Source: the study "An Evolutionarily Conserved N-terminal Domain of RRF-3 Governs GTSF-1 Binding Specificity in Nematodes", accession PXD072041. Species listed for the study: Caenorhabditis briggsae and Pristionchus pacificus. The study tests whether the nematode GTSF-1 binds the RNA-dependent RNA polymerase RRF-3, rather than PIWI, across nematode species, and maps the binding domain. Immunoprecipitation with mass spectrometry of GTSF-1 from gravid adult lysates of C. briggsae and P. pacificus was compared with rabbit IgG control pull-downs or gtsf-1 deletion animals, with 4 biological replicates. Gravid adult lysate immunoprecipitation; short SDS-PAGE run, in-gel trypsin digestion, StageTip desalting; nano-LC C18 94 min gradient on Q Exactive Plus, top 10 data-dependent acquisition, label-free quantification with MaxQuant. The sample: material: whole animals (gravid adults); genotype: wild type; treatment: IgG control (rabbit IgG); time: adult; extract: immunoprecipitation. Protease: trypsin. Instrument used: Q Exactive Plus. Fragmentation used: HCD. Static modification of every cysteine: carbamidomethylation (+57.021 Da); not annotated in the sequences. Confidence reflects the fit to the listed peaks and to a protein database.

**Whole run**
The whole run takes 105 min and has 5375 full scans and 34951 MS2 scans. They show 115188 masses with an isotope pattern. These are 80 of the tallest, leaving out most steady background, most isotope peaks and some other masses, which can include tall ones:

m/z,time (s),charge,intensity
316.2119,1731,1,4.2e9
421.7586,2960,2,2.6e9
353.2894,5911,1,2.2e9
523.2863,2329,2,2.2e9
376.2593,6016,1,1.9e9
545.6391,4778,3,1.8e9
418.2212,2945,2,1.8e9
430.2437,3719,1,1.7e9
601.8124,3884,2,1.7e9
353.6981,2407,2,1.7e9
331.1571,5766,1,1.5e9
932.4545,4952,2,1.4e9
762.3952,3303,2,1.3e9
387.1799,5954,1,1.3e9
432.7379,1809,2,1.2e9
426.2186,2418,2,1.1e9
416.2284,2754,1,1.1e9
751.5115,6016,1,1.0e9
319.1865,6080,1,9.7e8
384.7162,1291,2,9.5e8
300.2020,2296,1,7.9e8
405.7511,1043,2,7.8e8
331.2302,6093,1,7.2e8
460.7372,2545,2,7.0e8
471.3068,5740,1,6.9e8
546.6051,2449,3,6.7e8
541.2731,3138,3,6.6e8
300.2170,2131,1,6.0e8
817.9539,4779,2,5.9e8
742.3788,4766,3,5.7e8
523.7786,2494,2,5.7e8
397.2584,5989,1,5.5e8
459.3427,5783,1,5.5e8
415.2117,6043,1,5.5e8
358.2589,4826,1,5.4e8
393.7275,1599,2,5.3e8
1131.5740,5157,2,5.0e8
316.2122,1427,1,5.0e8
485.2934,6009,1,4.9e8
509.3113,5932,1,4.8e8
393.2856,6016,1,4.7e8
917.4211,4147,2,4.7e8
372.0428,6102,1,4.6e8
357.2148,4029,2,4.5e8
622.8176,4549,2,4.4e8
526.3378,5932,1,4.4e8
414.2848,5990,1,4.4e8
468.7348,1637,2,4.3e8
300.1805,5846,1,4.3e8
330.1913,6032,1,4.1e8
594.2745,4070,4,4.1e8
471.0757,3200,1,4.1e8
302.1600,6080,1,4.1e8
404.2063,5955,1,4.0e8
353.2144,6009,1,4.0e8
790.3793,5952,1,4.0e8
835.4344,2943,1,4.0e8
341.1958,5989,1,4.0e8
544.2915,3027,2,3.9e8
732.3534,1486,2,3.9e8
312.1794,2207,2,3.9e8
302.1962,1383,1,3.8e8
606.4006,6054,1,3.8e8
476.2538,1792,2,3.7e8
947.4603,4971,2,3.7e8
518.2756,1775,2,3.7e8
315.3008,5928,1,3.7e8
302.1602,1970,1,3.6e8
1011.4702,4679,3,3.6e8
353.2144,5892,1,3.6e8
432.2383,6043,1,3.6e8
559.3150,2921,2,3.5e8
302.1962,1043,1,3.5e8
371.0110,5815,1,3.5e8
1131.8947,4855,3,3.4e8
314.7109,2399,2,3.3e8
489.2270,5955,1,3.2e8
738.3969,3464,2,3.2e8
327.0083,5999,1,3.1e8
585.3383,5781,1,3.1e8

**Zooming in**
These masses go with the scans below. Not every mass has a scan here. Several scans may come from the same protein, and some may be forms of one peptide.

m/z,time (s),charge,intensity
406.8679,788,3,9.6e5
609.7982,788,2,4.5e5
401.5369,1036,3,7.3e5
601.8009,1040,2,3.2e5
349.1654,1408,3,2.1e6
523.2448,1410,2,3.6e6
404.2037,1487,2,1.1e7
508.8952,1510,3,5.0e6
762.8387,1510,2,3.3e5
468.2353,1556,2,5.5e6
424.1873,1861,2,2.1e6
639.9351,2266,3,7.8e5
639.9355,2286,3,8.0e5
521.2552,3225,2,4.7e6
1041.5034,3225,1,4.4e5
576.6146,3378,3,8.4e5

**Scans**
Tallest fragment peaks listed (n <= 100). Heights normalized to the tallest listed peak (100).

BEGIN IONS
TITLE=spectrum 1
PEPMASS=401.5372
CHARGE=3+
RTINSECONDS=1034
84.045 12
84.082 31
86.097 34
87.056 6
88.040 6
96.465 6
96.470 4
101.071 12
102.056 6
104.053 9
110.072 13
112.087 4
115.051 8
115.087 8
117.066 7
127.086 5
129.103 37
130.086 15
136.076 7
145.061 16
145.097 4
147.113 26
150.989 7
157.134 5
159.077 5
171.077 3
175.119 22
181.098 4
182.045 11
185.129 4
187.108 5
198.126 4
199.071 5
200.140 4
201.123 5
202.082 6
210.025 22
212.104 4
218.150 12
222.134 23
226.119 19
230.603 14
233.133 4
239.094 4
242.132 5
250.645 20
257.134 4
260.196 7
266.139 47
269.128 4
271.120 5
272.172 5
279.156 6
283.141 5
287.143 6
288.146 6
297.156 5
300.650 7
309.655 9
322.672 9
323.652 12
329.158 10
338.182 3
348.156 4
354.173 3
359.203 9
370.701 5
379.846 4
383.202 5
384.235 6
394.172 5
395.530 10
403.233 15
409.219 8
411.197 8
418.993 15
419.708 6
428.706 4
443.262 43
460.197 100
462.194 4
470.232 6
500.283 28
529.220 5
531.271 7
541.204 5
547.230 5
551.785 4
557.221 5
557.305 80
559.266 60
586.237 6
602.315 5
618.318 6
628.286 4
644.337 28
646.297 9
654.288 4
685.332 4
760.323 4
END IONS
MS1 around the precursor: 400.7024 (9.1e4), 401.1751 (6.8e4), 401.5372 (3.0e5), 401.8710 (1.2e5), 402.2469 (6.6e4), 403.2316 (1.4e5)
Best hit: MRGDVSGGPQAK (confidence 99%)
Source protein: Fibronectin type-III domain-containing protein (WBGene00107389, A0A8R1UDF7, Pristionchus pacificus)
What each peak is: y1 +K 147.113, y2 +A 218.150, y4 +PQ 443.262, y4^2+ 222.134, y5 +G 500.283, y5^2+ 250.645, y6 +G 557.305, y6^2+ 279.156, y7 +S 644.337, y7^2+ 322.672, b2 +MR 288.146, b4 +GD 460.197, b4^2+ 230.603, b5 +V 559.266, b6 +S 646.297, b6^2+ 323.652, y1-18 129.103, y1-17 130.086, y2-18 200.140, y2-17 201.123, y5-17^2+ 242.132, b2-17 271.120, b6-18 628.286, a5 531.271, precursor-18^3+ 395.530, int GG-28 87.056, int GG 115.051, int SG-28 117.066, int SG 145.061, int VS 187.108, int PQ-28 198.126, int SGG 202.082, int GGP 212.104, int PQ 226.119, int GPQ 283.141, int PQA 297.156, int RGD 329.158, imm Q-17 84.045, imm K-17 84.082, imm D 88.040, imm Q 101.071, imm M 104.053, imm R-17 112.087

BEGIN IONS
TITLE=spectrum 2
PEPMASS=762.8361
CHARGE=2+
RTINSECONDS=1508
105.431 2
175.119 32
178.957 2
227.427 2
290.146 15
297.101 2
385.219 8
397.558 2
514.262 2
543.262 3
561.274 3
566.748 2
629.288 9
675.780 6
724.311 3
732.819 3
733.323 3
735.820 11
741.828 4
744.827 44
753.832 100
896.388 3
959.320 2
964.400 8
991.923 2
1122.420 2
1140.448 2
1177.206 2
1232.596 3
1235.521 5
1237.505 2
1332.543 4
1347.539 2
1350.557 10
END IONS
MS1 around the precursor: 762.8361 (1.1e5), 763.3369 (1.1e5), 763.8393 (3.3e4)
Best hit: RLDEDYGDRDDR (confidence 99%)
Source protein: Fibronectin type-III domain-containing protein (WBGene00107389, A0A8R1UDF7, Pristionchus pacificus)
What each peak is: y1 +R 175.119, y2 +D 290.146, y4 +RD 561.274, y6 +GD 733.323, y7 +Y 896.388, y9 +ED 1140.448, b3 +RLD 385.219, b4 +E 514.262, b5 +D 629.288, b8 +YGD 964.400, b10 +RD 1235.521, b11 +D 1350.557, b11^2+ 675.780, y4-18 543.262, b11-18 1332.543, precursor-18^2+ 753.832

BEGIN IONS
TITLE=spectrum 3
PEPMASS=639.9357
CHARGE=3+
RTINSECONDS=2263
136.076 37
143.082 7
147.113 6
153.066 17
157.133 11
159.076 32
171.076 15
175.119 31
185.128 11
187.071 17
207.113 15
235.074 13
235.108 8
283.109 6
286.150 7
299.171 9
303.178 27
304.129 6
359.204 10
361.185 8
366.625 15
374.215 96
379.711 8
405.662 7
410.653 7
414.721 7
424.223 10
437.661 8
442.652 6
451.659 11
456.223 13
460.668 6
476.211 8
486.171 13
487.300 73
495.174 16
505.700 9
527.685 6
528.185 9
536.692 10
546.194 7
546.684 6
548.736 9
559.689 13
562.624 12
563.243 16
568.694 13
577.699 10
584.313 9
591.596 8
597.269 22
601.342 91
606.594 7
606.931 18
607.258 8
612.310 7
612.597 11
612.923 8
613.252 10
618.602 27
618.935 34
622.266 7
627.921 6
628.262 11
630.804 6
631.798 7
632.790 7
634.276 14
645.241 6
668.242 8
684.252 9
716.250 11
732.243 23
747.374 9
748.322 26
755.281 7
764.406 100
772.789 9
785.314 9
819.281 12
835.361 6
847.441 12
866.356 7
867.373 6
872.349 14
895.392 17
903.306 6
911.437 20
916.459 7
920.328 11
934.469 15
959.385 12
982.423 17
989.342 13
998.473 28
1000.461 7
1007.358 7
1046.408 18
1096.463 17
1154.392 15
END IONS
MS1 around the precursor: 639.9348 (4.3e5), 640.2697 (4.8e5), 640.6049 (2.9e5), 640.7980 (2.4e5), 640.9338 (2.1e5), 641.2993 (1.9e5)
Best hit: DAGMHGM(diox)STSM(ox)YNLAQR (confidence 65%); alternatively DAGM(diox)HGMSTSM(ox)YNLAQR (confidence 25%)
The fragments leave the site open.
Source protein: Fibronectin type-III domain-containing protein (WBGene00107389, A0A8R1UDF7, Pristionchus pacificus)
What each peak is, assuming the first: y1 +R 175.119, y2 +Q 303.178, y3 +A 374.215, y4 +L 487.300, y5 +N 601.342, y6 +Y 764.406, y7 +M(ox) 911.437, y7^2+ 456.223, y8 +S 998.473, y15^2+ 866.356, b2 +DA 187.071, b7 732.243, b7^2+ 366.625, b8 +S 819.281, b9 +T 920.328, b9^2+ 460.668, b10 +S 1007.358, b11 +M(ox) 1154.392, b11^2+ 577.699, b13^2+ +YN 716.250, b14^2+ +L 772.789, b16^2+ +AQ 872.349, y2-17 286.150, y5-17 584.313, y6-17 747.374, y7-64 847.441, y7-64^2+ 424.223, y8-64 934.469, b9-18^2+ 451.659, b10-18 989.342, b10-18^2+ 495.174, b11-18^2+ 568.694, a2 159.076, precursor-64^3+ 618.602, int LA-28 157.133, int LA 185.128, int SM(ox) 235.074, int NLA 299.171, imm Y 136.076, precursor-64^3+ iso1 618.935

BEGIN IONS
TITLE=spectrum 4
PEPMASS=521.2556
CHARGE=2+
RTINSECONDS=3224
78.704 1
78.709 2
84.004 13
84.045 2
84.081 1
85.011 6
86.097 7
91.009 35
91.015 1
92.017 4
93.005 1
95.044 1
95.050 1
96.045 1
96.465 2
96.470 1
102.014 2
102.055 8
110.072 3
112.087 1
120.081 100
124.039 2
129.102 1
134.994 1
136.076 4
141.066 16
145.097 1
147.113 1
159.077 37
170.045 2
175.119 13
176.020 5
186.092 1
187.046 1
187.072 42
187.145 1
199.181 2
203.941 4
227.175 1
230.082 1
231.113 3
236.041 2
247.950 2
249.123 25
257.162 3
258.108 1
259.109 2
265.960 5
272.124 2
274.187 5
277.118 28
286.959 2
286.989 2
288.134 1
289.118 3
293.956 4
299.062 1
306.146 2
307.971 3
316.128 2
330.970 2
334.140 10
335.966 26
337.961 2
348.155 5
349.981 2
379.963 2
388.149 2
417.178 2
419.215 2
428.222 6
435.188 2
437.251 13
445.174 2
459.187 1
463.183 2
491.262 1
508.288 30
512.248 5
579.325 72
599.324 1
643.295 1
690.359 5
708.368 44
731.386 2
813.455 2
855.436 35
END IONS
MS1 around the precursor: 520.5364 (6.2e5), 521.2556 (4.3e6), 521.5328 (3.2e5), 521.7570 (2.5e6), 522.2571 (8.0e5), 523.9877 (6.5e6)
Best hit: GEFEAAYVR (confidence 99%)
Source protein: Fibronectin type-III domain-containing protein (WBGene00107389, A0A8R1UDF7, Pristionchus pacificus)
What each peak is: y1 +R 175.119, y2 +V 274.187, y3 +Y 437.251, y4 +A 508.288, y5 +A 579.325, y6 +E 708.368, y7 +F 855.436, y7^2+ 428.222, b2 +GE 187.072, b3 +F 334.140, b4 +E 463.183, y2-17 257.162, y4-17 491.262, y6-18 690.359, y7-18^2+ 419.215, b3-18 316.128, b4-18 445.174, a2 159.077, a3 306.146, a4 435.188, precursor-18^2+ 512.248, int EF-28 249.123, int EF-18 259.109, int EAA 272.124, int EF 277.118, int FEA 348.155, imm E-18 84.045, imm E 102.055, imm R-17 112.087, imm F 120.081, imm Y 136.076

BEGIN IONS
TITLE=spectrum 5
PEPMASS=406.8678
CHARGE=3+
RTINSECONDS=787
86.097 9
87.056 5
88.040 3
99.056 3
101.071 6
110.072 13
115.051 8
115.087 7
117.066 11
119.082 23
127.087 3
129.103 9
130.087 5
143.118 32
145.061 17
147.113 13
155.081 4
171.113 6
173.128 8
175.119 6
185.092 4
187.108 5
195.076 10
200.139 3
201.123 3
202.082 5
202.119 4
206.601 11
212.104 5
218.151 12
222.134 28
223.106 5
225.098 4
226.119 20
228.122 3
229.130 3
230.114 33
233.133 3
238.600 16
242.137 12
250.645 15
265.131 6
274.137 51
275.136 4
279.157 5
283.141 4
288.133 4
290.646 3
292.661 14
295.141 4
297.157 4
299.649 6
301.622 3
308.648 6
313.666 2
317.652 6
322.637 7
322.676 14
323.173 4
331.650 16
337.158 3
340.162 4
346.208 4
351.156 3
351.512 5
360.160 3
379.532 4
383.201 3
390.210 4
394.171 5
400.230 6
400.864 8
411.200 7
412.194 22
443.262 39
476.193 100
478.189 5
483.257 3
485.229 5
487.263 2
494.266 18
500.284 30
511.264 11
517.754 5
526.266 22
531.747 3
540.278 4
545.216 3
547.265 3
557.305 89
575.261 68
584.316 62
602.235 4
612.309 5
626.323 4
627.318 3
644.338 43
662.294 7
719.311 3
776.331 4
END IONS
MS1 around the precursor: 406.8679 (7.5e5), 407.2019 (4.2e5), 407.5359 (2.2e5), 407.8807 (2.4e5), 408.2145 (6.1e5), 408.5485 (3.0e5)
Compared with scan 1, this peptide measures about 15.99 Da heavier. The peaks in common include scan 1's y4, y4^2+, y5, y5^2+, y6, y6^2+, y7 and y7^2+. Shifted by that mass, divided by the ion's charge: scan 1's b4 to 476.193, b4^2+ to 238.600, b5 to 575.261, b6 to 662.294, b6^2+ to 331.650.
Best hit: M(ox)RGDVSGGPQAK (confidence 99%)
Source protein: Fibronectin type-III domain-containing protein (WBGene00107389, A0A8R1UDF7, Pristionchus pacificus)
What each peak is: y1 +K 147.113, y2 +A 218.151, y3 +Q 346.208, y4 +P 443.262, y4^2+ 222.134, y5 +G 500.284, y5^2+ 250.645, y6 +G 557.305, y6^2+ 279.157, y7 +S 644.338, y7^2+ 322.676, b4 476.193, b4^2+ 238.600, b5 +V 575.261, b5^2+ 288.133, b6 +S 662.294, b6^2+ 331.650, b7 +G 719.311, b7^2+ 360.160, b8 +G 776.331, y1-18 129.103, y1-17 130.087, y2-18 200.139, y2-17 201.123, y5-17 483.257, y6-17 540.278, y7-18 626.323, y7-18^2+ 313.666, b4-64 412.194, b5-64 511.264, b7-18^2+ 351.156, a5 547.265, precursor-18^3+ 400.864, int GG-28 87.056, int GG 115.051, int SG-28 117.066, int GP-28 127.087, int SG 145.061, int GP 155.081, int VS 187.108, int SGG 202.082, int GGP 212.104, int PQ 226.119, int GPQ 283.141, int PQA 297.157, int GGPQ 340.162, imm D 88.040, imm Q 101.071

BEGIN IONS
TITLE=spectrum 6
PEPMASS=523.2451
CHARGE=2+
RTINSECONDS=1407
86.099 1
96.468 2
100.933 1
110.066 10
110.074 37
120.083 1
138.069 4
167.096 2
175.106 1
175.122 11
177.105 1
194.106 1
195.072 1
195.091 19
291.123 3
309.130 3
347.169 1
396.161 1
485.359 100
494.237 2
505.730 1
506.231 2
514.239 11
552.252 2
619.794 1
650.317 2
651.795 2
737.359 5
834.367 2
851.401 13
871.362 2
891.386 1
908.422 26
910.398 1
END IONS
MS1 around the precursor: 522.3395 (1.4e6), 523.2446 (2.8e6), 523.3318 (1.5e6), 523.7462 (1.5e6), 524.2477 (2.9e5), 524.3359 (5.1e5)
Best hit: HGNSGVFGDR (confidence 99%)
Source protein: Fibronectin type-III domain-containing protein (WBGene00107389, A0A8R1UDF7, Pristionchus pacificus)
What each peak is: y1 +R 175.122, y3 +GD 347.169, y4 +F 494.237, y6 +GV 650.317, y7 +S 737.359, y8 +N 851.401, y9 +G 908.422, b2 +HG 195.091, b3 +N 309.130, b4 +S 396.161, b6 +GV 552.252, b9 +FGD 871.362, y8-17 834.367, y9-17 891.386, b3-18 291.123, precursor-18^2+ 514.239, imm F 120.083

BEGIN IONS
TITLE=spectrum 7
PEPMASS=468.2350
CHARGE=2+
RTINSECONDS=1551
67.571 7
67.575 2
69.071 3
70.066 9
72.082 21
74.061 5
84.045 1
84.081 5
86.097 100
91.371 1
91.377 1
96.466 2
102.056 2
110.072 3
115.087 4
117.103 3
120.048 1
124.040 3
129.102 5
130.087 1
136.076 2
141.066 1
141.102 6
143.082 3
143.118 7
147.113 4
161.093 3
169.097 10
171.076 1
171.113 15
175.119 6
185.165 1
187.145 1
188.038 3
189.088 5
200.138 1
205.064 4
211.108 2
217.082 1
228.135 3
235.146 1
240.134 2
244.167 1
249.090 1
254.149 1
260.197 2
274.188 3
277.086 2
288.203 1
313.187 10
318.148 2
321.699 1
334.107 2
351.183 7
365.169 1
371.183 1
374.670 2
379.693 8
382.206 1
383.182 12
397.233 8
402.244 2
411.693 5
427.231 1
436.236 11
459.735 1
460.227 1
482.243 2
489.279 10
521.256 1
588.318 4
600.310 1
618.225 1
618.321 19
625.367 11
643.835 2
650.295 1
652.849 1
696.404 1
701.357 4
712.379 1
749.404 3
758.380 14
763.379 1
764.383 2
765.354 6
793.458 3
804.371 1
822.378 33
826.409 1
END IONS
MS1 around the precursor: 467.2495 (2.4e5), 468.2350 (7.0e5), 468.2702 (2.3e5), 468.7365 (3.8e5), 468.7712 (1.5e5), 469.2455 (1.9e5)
Best hit: IGM(ox)ESNLR (confidence 99%)
Source protein: Fibronectin type-III domain-containing protein (WBGene00107389, A0A8R1UDF7, Pristionchus pacificus)
What each peak is: y1 +R 175.119, y2 +L 288.203, y3 +N 402.244, y4 +S 489.279, y5 +E 618.321, y6 +M(ox) 765.354, y6^2+ 383.182, y7 +G 822.378, y7^2+ 411.693, b2 +IG 171.113, b3 +M(ox) 318.148, y5-18 600.310, y6-64 701.357, y6-64^2+ 351.183, y6-17^2+ 374.670, y7-64 758.380, y7-18 804.371, y7-64^2+ 379.693, b3-64 254.149, a2 143.118, precursor-64^2+ 436.236, int ES-28 189.088, int NL-28 200.138, int GM(ox) 205.064, int ES 217.082, int NL 228.135, int M(ox)E-28 249.090, int M(ox)E 277.086, int GM(ox)E 334.107, imm E-18 84.045, imm L/I 86.097, imm E 102.056

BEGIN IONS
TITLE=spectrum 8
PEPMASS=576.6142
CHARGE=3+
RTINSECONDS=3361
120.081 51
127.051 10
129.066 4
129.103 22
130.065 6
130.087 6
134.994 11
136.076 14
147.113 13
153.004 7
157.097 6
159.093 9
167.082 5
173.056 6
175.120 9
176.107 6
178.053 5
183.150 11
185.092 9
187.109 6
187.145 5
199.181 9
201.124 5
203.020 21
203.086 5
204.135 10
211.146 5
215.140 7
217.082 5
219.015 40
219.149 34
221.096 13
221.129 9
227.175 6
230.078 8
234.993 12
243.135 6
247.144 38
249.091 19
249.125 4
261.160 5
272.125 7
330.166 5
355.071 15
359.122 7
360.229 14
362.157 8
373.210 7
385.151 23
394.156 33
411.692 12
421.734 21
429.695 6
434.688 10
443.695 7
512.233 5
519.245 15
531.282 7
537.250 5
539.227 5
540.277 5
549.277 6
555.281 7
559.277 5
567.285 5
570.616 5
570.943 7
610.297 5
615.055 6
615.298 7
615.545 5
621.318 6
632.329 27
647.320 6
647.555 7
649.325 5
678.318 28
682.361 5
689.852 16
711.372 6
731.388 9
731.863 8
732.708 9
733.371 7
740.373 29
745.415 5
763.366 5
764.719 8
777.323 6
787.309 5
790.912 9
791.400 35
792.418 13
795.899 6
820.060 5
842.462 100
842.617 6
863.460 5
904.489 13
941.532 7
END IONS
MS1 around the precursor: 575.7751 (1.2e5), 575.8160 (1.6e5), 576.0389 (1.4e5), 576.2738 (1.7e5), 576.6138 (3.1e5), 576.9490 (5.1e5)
Best hit: M(ox)TTN(deam)GQHVPLLGEEGK (confidence 95%)
Source protein: Fibronectin type-III domain-containing protein (WBGene00107389, A0A8R1UDF7, Pristionchus pacificus)
What each peak is: y1 +K 147.113, y2 +G 204.135, y5 +GEE 519.245, y6 +L 632.329, y7 +L 745.415, y7^2+ 373.210, y8 +P 842.462, y8^2+ 421.734, y9 +V 941.532, y13^2+ 689.852, y14^2+ +T 740.373, y15^2+ +T 790.912, b2 +M(ox)T 249.091, b7 787.309, b7^2+ 394.156, b8^2+ +V 443.695, y1-18 129.103, y1-17 130.087, y2-17 187.109, y6-17 615.298, y10-17^2+ 531.282, y14-17^2+ 731.863, b2-64 185.092, b7-18^2+ 385.151, b8-18^2+ 434.688, a2 221.096, precursor-64^3+ 555.281, precursor-18^3+ 570.616, precursor-17^3+ 570.943

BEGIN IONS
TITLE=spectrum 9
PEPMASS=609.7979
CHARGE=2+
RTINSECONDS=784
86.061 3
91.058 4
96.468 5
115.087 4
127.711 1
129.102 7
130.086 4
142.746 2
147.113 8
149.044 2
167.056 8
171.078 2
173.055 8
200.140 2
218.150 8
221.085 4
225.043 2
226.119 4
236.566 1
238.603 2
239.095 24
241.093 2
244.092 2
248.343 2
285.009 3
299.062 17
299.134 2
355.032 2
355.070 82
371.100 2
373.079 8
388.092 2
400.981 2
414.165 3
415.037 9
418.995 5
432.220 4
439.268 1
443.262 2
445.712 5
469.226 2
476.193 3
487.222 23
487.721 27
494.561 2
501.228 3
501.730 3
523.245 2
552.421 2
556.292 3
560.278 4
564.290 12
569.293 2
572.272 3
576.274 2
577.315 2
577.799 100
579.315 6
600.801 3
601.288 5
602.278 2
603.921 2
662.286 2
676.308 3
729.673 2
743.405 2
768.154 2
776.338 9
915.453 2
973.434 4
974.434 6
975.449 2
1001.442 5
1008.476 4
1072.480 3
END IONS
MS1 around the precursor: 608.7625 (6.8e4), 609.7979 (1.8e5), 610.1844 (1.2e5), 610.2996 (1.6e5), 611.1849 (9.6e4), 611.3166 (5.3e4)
Same neutral mass as scan 5, in a different charge state and at about the same time. Recurring here: that scan's b4, b6, b8, y1, y2 and y4.
Best hit: M(ox)RGDVSGGPQAK (confidence 90%)
Source protein: Fibronectin type-III domain-containing protein (WBGene00107389, A0A8R1UDF7, Pristionchus pacificus)
What each peak is: y1 +K 147.113, y2 +A 218.150, y4 +PQ 443.262, y8 743.405, y10 +GD 915.453, b4 476.193, b6 +VS 662.286, b8 +GG 776.338, b10 +PQ 1001.442, b10^2+ 501.228, b11 +A 1072.480, y1-18 129.102, y1-17 130.086, y2-18 200.140, precursor-64^2+ 577.799, precursor-17^2+ 601.288, b10^2+ iso1 501.730

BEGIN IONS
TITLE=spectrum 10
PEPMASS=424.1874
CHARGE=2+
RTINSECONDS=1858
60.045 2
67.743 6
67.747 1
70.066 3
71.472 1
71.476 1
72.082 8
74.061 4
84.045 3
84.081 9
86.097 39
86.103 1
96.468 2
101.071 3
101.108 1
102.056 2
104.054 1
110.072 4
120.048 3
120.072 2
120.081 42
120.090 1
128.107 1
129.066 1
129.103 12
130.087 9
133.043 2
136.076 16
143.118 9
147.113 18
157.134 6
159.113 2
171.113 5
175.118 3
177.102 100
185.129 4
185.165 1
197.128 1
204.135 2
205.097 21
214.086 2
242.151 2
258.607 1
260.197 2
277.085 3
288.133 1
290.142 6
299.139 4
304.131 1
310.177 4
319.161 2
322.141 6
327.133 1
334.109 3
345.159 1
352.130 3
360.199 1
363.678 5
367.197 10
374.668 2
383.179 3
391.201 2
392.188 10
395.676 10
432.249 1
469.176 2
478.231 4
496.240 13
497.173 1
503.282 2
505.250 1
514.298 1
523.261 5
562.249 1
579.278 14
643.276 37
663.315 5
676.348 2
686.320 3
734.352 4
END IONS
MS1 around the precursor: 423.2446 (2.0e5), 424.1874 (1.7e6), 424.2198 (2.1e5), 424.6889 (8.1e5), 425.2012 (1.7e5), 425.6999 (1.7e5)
Best hit: GFM(ox)EGYK (confidence 95%)
Source protein: Fibronectin type-III domain-containing protein (WBGene00107389, A0A8R1UDF7, Pristionchus pacificus)
What each peak is: y1 +K 147.113, y2 +Y 310.177, y3 +G 367.197, y4 +E 496.240, y5 +M(ox) 643.276, y5^2+ 322.141, y6^2+ +F 395.676, b2 +GF 205.097, b3 +M(ox) 352.130, y1-18 129.103, y1-17 130.087, y4-18 478.231, y5-64 579.278, y5-64^2+ 290.142, y6-64^2+ 363.678, b3-64 288.133, a2 177.102, precursor-64^2+ 392.188, int M(ox)E 277.085, int M(ox)EG 334.109, int M(ox)EGY 497.173, imm E-18 84.045, imm K-17 84.081, imm K 101.108, imm E 102.056, imm M 104.054, imm F 120.081, imm Y 136.076

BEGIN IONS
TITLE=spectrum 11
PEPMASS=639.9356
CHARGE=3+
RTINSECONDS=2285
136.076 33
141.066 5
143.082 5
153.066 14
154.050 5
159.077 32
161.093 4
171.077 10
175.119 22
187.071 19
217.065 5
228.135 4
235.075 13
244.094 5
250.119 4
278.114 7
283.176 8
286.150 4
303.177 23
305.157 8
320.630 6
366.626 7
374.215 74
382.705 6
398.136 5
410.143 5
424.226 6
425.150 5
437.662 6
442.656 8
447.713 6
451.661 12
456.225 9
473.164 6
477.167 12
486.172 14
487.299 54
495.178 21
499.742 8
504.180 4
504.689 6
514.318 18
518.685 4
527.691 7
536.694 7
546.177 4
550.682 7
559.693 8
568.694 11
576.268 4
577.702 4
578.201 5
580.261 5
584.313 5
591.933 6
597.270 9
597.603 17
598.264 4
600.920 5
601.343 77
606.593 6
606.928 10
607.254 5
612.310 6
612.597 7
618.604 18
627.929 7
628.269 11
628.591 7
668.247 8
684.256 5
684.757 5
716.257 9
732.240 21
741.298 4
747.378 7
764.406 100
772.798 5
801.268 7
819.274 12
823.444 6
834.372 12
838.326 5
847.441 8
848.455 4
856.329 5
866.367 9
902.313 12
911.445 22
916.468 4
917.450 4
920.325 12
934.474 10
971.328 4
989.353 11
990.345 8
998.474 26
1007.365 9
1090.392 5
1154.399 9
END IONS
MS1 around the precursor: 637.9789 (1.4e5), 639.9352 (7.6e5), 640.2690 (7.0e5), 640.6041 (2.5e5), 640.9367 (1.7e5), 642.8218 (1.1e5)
Best hit: DAGMHGM(diox)STSM(ox)YNLAQR (confidence 70%); alternatively DAGM(diox)HGMSTSM(ox)YNLAQR (confidence 20%)
The fragments leave the site open.
Source protein: Fibronectin type-III domain-containing protein (WBGene00107389, A0A8R1UDF7, Pristionchus pacificus)
What each peak is, assuming the first: y1 +R 175.119, y2 +Q 303.177, y3 +A 374.215, y4 +L 487.299, y5 +N 601.343, y6 +Y 764.406, y6^2+ 382.705, y7 +M(ox) 911.445, y7^2+ 456.225, y8 +S 998.474, y8^2+ 499.742, y15^2+ 866.367, b2 +DA 187.071, b3 +G 244.094, b7 732.240, b7^2+ 366.626, b8 +S 819.274, b8^2+ 410.143, b9 +T 920.325, b10 +S 1007.365, b10^2+ 504.180, b11 +M(ox) 1154.399, b11^2+ 577.702, b13^2+ +YN 716.257, b14^2+ +L 772.798, y2-17 286.150, y5-17 584.313, y6-17 747.378, y7-64 847.441, y7-64^2+ 424.226, y7-17^2+ 447.713, y8-64 934.474, y15-64^2+ 834.372, b8-18 801.268, b9-18 902.313, b9-18^2+ 451.661, b10-18 989.353, b10-18^2+ 495.178, b11-64 1090.392, b11-18^2+ 568.694, a2 159.077, precursor-64^3+ 618.604, int SM(ox)-18 217.065, int NL 228.135, int SM(ox) 235.075, int YN-28 250.119, int YN 278.114, int SM(ox)Y 398.136, int M(ox)YN 425.150, imm Y 136.076, b11^2+ iso1 578.201

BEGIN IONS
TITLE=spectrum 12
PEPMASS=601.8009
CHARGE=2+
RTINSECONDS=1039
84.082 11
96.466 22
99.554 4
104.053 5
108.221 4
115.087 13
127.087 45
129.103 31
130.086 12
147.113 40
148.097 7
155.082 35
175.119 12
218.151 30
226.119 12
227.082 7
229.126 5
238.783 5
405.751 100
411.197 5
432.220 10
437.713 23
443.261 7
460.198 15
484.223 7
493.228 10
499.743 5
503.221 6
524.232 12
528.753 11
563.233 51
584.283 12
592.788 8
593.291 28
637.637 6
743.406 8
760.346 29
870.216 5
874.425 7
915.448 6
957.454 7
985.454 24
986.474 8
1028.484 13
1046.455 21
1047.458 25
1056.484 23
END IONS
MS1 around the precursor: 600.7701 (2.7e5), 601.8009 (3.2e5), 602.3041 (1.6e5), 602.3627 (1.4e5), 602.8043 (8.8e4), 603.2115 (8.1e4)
The same neutral mass as scan 1, at another charge and at about the same time. Shared peaks include that scan's b4, y1, y2 and y4.
Best hit: MRGDVSGGPQAK (confidence 90%)
Source protein: Fibronectin type-III domain-containing protein (WBGene00107389, A0A8R1UDF7, Pristionchus pacificus)
What each peak is: y1 +K 147.113, y2 +A 218.151, y4 +PQ 443.261, y8 743.406, y10 +GD 915.448, b4 460.198, b8 760.346, b10 +PQ 985.454, b10^2+ 493.228, b11 +A 1056.484, b11^2+ 528.753, y1-18 129.103, y1-17 130.086, b10-18^2+ 484.223, a10 957.454, precursor-18^2+ 592.788, precursor-17^2+ 593.291, imm K-17 84.082, imm M 104.053

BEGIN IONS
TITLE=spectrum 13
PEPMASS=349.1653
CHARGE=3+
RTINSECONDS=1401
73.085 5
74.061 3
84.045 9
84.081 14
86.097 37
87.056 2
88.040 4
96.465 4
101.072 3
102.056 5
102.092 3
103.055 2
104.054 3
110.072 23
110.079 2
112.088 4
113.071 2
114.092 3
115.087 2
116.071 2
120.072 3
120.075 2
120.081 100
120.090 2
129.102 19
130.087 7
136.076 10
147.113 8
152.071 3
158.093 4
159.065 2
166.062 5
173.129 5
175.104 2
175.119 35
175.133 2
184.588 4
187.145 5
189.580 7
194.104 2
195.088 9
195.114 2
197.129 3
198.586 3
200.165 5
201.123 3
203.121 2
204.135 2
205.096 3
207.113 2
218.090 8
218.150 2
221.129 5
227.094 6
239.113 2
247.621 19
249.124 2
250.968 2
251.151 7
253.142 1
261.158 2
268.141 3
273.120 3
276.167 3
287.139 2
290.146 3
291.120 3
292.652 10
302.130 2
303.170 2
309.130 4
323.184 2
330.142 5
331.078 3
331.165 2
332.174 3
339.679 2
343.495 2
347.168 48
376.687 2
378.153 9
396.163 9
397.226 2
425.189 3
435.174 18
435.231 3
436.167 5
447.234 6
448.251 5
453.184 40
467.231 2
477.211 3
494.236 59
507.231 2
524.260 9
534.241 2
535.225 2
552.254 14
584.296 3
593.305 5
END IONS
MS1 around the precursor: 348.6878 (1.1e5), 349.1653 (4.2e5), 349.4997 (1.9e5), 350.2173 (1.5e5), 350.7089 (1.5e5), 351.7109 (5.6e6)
The same neutral mass as scan 6, at another charge and at about the same time. Shared peaks include scan 6's b2, b3, b4, b6, y1, y3 and y4.
Best hit: HGNSGVFGDR (confidence 99%)
Source protein: Fibronectin type-III domain-containing protein (WBGene00107389, A0A8R1UDF7, Pristionchus pacificus)
What each peak is: y1 +R 175.119, y2 +D 290.146, y3 +G 347.168, y4 +F 494.236, y4^2+ 247.621, y5 +V 593.305, b2 +HG 195.088, b3 +N 309.130, b4 +S 396.163, b4^2+ 198.586, b5 +G 453.184, b5^2+ 227.094, b6 +V 552.254, y1-17 158.093, y2-17 273.120, y3-17 330.142, y4-17 477.211, b3-18 291.120, b4-18 378.153, b4-18^2+ 189.580, b5-18 435.174, b5-18^2+ 218.090, b6-18 534.241, b6-17 535.225, a5 425.189, a6 524.260, int FG 205.096, imm N 87.056, imm D 88.040, imm H 110.072, imm R-17 112.088, imm F 120.081

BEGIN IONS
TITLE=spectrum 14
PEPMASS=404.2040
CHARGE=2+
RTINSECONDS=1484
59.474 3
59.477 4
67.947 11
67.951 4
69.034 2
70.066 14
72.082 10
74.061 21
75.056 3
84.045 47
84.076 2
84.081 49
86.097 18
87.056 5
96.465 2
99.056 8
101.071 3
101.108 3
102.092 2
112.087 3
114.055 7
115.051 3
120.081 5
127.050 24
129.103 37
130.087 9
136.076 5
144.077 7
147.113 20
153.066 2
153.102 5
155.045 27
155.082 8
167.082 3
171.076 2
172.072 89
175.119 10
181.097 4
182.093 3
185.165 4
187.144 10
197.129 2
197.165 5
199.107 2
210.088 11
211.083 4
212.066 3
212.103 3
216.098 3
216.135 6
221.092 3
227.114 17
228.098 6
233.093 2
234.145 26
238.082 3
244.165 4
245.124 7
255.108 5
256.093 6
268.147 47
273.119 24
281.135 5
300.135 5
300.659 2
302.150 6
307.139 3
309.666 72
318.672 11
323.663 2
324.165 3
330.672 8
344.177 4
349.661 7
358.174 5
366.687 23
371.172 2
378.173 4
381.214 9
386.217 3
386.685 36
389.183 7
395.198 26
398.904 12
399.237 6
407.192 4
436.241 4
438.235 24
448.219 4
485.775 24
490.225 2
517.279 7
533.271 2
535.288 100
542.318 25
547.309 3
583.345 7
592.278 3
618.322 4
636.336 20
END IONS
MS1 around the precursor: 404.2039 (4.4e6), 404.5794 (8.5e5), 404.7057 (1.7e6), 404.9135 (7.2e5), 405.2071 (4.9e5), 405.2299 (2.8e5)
Best hit: GNTPGFSK (confidence 99%)
Source protein: Fibronectin type-III domain-containing protein (WBGene00107389, A0A8R1UDF7, Pristionchus pacificus)
What each peak is: y1 +K 147.113, y2 +S 234.145, y3 +F 381.214, y4 +G 438.235, y5 +P 535.288, y5^2+ 268.147, y6 +T 636.336, y6^2+ 318.672, b2 +GN 172.072, b3 +T 273.119, y1-18 129.103, y1-17 130.087, y2-18 216.135, y5-18 517.279, y6-18 618.322, y6-18^2+ 309.666, y7-18^2+ 366.687, b2-17 155.045, b3-18 255.108, b3-17 256.093, a2 144.077, a3 245.124, precursor-18^2+ 395.198, int PG 155.082, int TP-18 181.097, int TP 199.107, int NT 216.098, int PGF 302.150, int PGFS 389.183, imm P 70.066, imm T 74.061, imm K-17 84.081, imm N 87.056, imm K 101.108, imm F 120.081

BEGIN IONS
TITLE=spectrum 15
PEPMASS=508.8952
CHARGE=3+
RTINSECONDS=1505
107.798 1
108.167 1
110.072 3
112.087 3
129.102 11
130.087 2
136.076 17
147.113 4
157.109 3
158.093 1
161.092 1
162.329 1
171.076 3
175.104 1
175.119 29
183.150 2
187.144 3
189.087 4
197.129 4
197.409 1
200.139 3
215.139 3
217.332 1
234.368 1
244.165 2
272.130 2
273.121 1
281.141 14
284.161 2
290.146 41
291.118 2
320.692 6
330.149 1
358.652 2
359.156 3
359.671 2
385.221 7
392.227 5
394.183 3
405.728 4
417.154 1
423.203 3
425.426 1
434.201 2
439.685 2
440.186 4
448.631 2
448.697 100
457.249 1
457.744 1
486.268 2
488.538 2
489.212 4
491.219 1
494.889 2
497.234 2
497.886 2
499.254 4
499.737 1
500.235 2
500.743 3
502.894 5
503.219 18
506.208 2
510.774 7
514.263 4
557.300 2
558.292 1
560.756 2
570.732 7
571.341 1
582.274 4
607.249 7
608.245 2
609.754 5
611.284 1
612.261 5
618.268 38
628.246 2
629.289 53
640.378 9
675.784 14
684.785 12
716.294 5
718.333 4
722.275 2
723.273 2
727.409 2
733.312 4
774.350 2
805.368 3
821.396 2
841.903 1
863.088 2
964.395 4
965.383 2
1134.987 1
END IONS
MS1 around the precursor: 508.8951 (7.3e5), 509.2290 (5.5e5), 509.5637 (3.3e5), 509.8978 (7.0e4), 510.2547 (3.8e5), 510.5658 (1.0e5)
Same neutral mass as scan 2, in a different charge state and at about the same time. The peaks in common include that scan's b3, b4, b5, b8, b11^2+, y1 and y2.
Best hit: RLDEDYGDRDDR (confidence 99%)
Source protein: Fibronectin type-III domain-containing protein (WBGene00107389, A0A8R1UDF7, Pristionchus pacificus)
What each peak is: y1 +R 175.119, y2 +D 290.146, y4^2+ +RD 281.141, y7^2+ +YGD 448.697, y8^2+ +D 506.208, y9^2+ +E 570.732, y10^2+ +D 628.246, y11^2+ +L 684.785, b3 +RLD 385.221, b4 +E 514.263, b5 +D 629.289, b8 +YGD 964.395, b9^2+ +R 560.756, b10^2+ +D 618.268, b11^2+ +D 675.784, y1-18 157.109, y1-17 158.093, y2-17 273.121, y6-17 716.294, y6-17^2+ 358.652, y7-17^2+ 440.186, b4-17 497.234, b5-18 611.284, b5-17 612.261, b10-17^2+ 609.754, a4 486.268, precursor-18^3+ 502.894, precursor-17^3+ 503.219, imm R-17 112.087, imm Y 136.076

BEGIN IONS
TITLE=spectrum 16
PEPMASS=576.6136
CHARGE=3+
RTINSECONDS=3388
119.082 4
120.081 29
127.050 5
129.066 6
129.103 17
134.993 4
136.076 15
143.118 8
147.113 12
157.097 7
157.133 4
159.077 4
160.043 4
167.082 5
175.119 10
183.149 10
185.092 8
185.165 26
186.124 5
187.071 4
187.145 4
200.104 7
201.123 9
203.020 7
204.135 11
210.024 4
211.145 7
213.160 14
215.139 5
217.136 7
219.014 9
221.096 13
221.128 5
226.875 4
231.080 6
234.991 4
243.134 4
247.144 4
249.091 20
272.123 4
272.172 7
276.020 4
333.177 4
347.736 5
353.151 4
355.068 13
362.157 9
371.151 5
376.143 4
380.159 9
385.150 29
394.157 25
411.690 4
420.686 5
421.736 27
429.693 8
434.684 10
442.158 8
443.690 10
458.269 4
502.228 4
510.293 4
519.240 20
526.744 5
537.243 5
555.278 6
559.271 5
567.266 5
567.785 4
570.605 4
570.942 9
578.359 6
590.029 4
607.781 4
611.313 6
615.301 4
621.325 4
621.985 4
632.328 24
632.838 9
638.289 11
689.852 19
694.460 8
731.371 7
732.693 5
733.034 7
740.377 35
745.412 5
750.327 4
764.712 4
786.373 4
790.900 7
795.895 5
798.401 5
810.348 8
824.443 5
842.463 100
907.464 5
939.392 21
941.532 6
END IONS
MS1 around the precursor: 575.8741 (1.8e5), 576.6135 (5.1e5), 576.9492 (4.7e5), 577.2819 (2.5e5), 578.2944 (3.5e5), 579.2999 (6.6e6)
Same precursor as scan 8 and at about the same time. Recurring here: scan 8's y6, y7, y8, y8^2+, y9, y13^2+, y14^2+ and y15^2+.
Best hit: M(ox)TTN(deam)GQHVPLLGEEGK (confidence 80%); alternatively M(ox)TTNGQ(deam)HVPLLGEEGK (confidence 5%); alternatively something else (confidence 15%)
The fragments leave the site open.
Source protein: Fibronectin type-III domain-containing protein (WBGene00107389, A0A8R1UDF7, Pristionchus pacificus)
What each peak is, assuming the first: y1 +K 147.113, y2 +G 204.135, y3 +E 333.177, y5 +GE 519.240, y6 +L 632.328, y7 +L 745.412, y8 +P 842.463, y8^2+ 421.736, y9 +V 941.532, y13^2+ 689.852, y14^2+ +T 740.377, y15^2+ +T 790.900, b2 +M(ox)T 249.091, b7^2+ 394.157, b8^2+ +V 443.690, y1-18 129.103, y2-18 186.124, y6-17 615.301, y14-18^2+ 731.371, b2-64 185.092, b2-18 231.080, b7-18^2+ 385.150, b8-18^2+ 434.684, a2 221.096, precursor-64^3+ 555.278, precursor-18^3+ 570.605, precursor-17^3+ 570.942, int GE-28 159.077, int PL-28 183.149, int GE 187.071, int PL 211.145, int PLLGE 510.293

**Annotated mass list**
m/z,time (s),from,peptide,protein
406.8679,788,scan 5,M(ox)RGDVSGGPQAK,Fibronectin type-III domain-containing protein (A0A8R1UDF7)
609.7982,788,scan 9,M(ox)RGDVSGGPQAK,Fibronectin type-III domain-containing protein (A0A8R1UDF7)
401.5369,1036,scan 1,MRGDVSGGPQAK,Fibronectin type-III domain-containing protein (A0A8R1UDF7)
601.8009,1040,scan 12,MRGDVSGGPQAK,Fibronectin type-III domain-containing protein (A0A8R1UDF7)
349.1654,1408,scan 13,HGNSGVFGDR,Fibronectin type-III domain-containing protein (A0A8R1UDF7)
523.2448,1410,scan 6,HGNSGVFGDR,Fibronectin type-III domain-containing protein (A0A8R1UDF7)
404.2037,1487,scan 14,GNTPGFSK,Fibronectin type-III domain-containing protein (A0A8R1UDF7)
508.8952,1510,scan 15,RLDEDYGDRDDR,Fibronectin type-III domain-containing protein (A0A8R1UDF7)
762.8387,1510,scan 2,RLDEDYGDRDDR,Fibronectin type-III domain-containing protein (A0A8R1UDF7)
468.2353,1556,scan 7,IGM(ox)ESNLR,Fibronectin type-III domain-containing protein (A0A8R1UDF7)
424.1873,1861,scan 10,GFM(ox)EGYK,Fibronectin type-III domain-containing protein (A0A8R1UDF7)
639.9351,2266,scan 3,DAGMHGM(diox)STSM(ox)YNLAQR (site uncertain),Fibronectin type-III domain-containing protein (A0A8R1UDF7)
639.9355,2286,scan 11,DAGMHGM(diox)STSM(ox)YNLAQR (site uncertain),Fibronectin type-III domain-containing protein (A0A8R1UDF7)
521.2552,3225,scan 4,GEFEAAYVR,Fibronectin type-III domain-containing protein (A0A8R1UDF7)
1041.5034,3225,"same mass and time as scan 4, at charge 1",GEFEAAYVR,Fibronectin type-III domain-containing protein (A0A8R1UDF7)
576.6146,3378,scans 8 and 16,M(ox)TTN(deam)GQHVPLLGEEGK,Fibronectin type-III domain-containing protein (A0A8R1UDF7)

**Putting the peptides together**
- Scans 1, 2, 3, 4, 5, 6, 7, 8, 9, 10, 11, 12, 13, 14, 15 and 16: 9 peptides of Fibronectin type-III domain-containing protein (WBGene00107389, A0A8R1UDF7, Pristionchus pacificus). These scans cover residues 3809-3832, 3841-3861, 3878-3889 and 3900-3941 of its 4352 residues.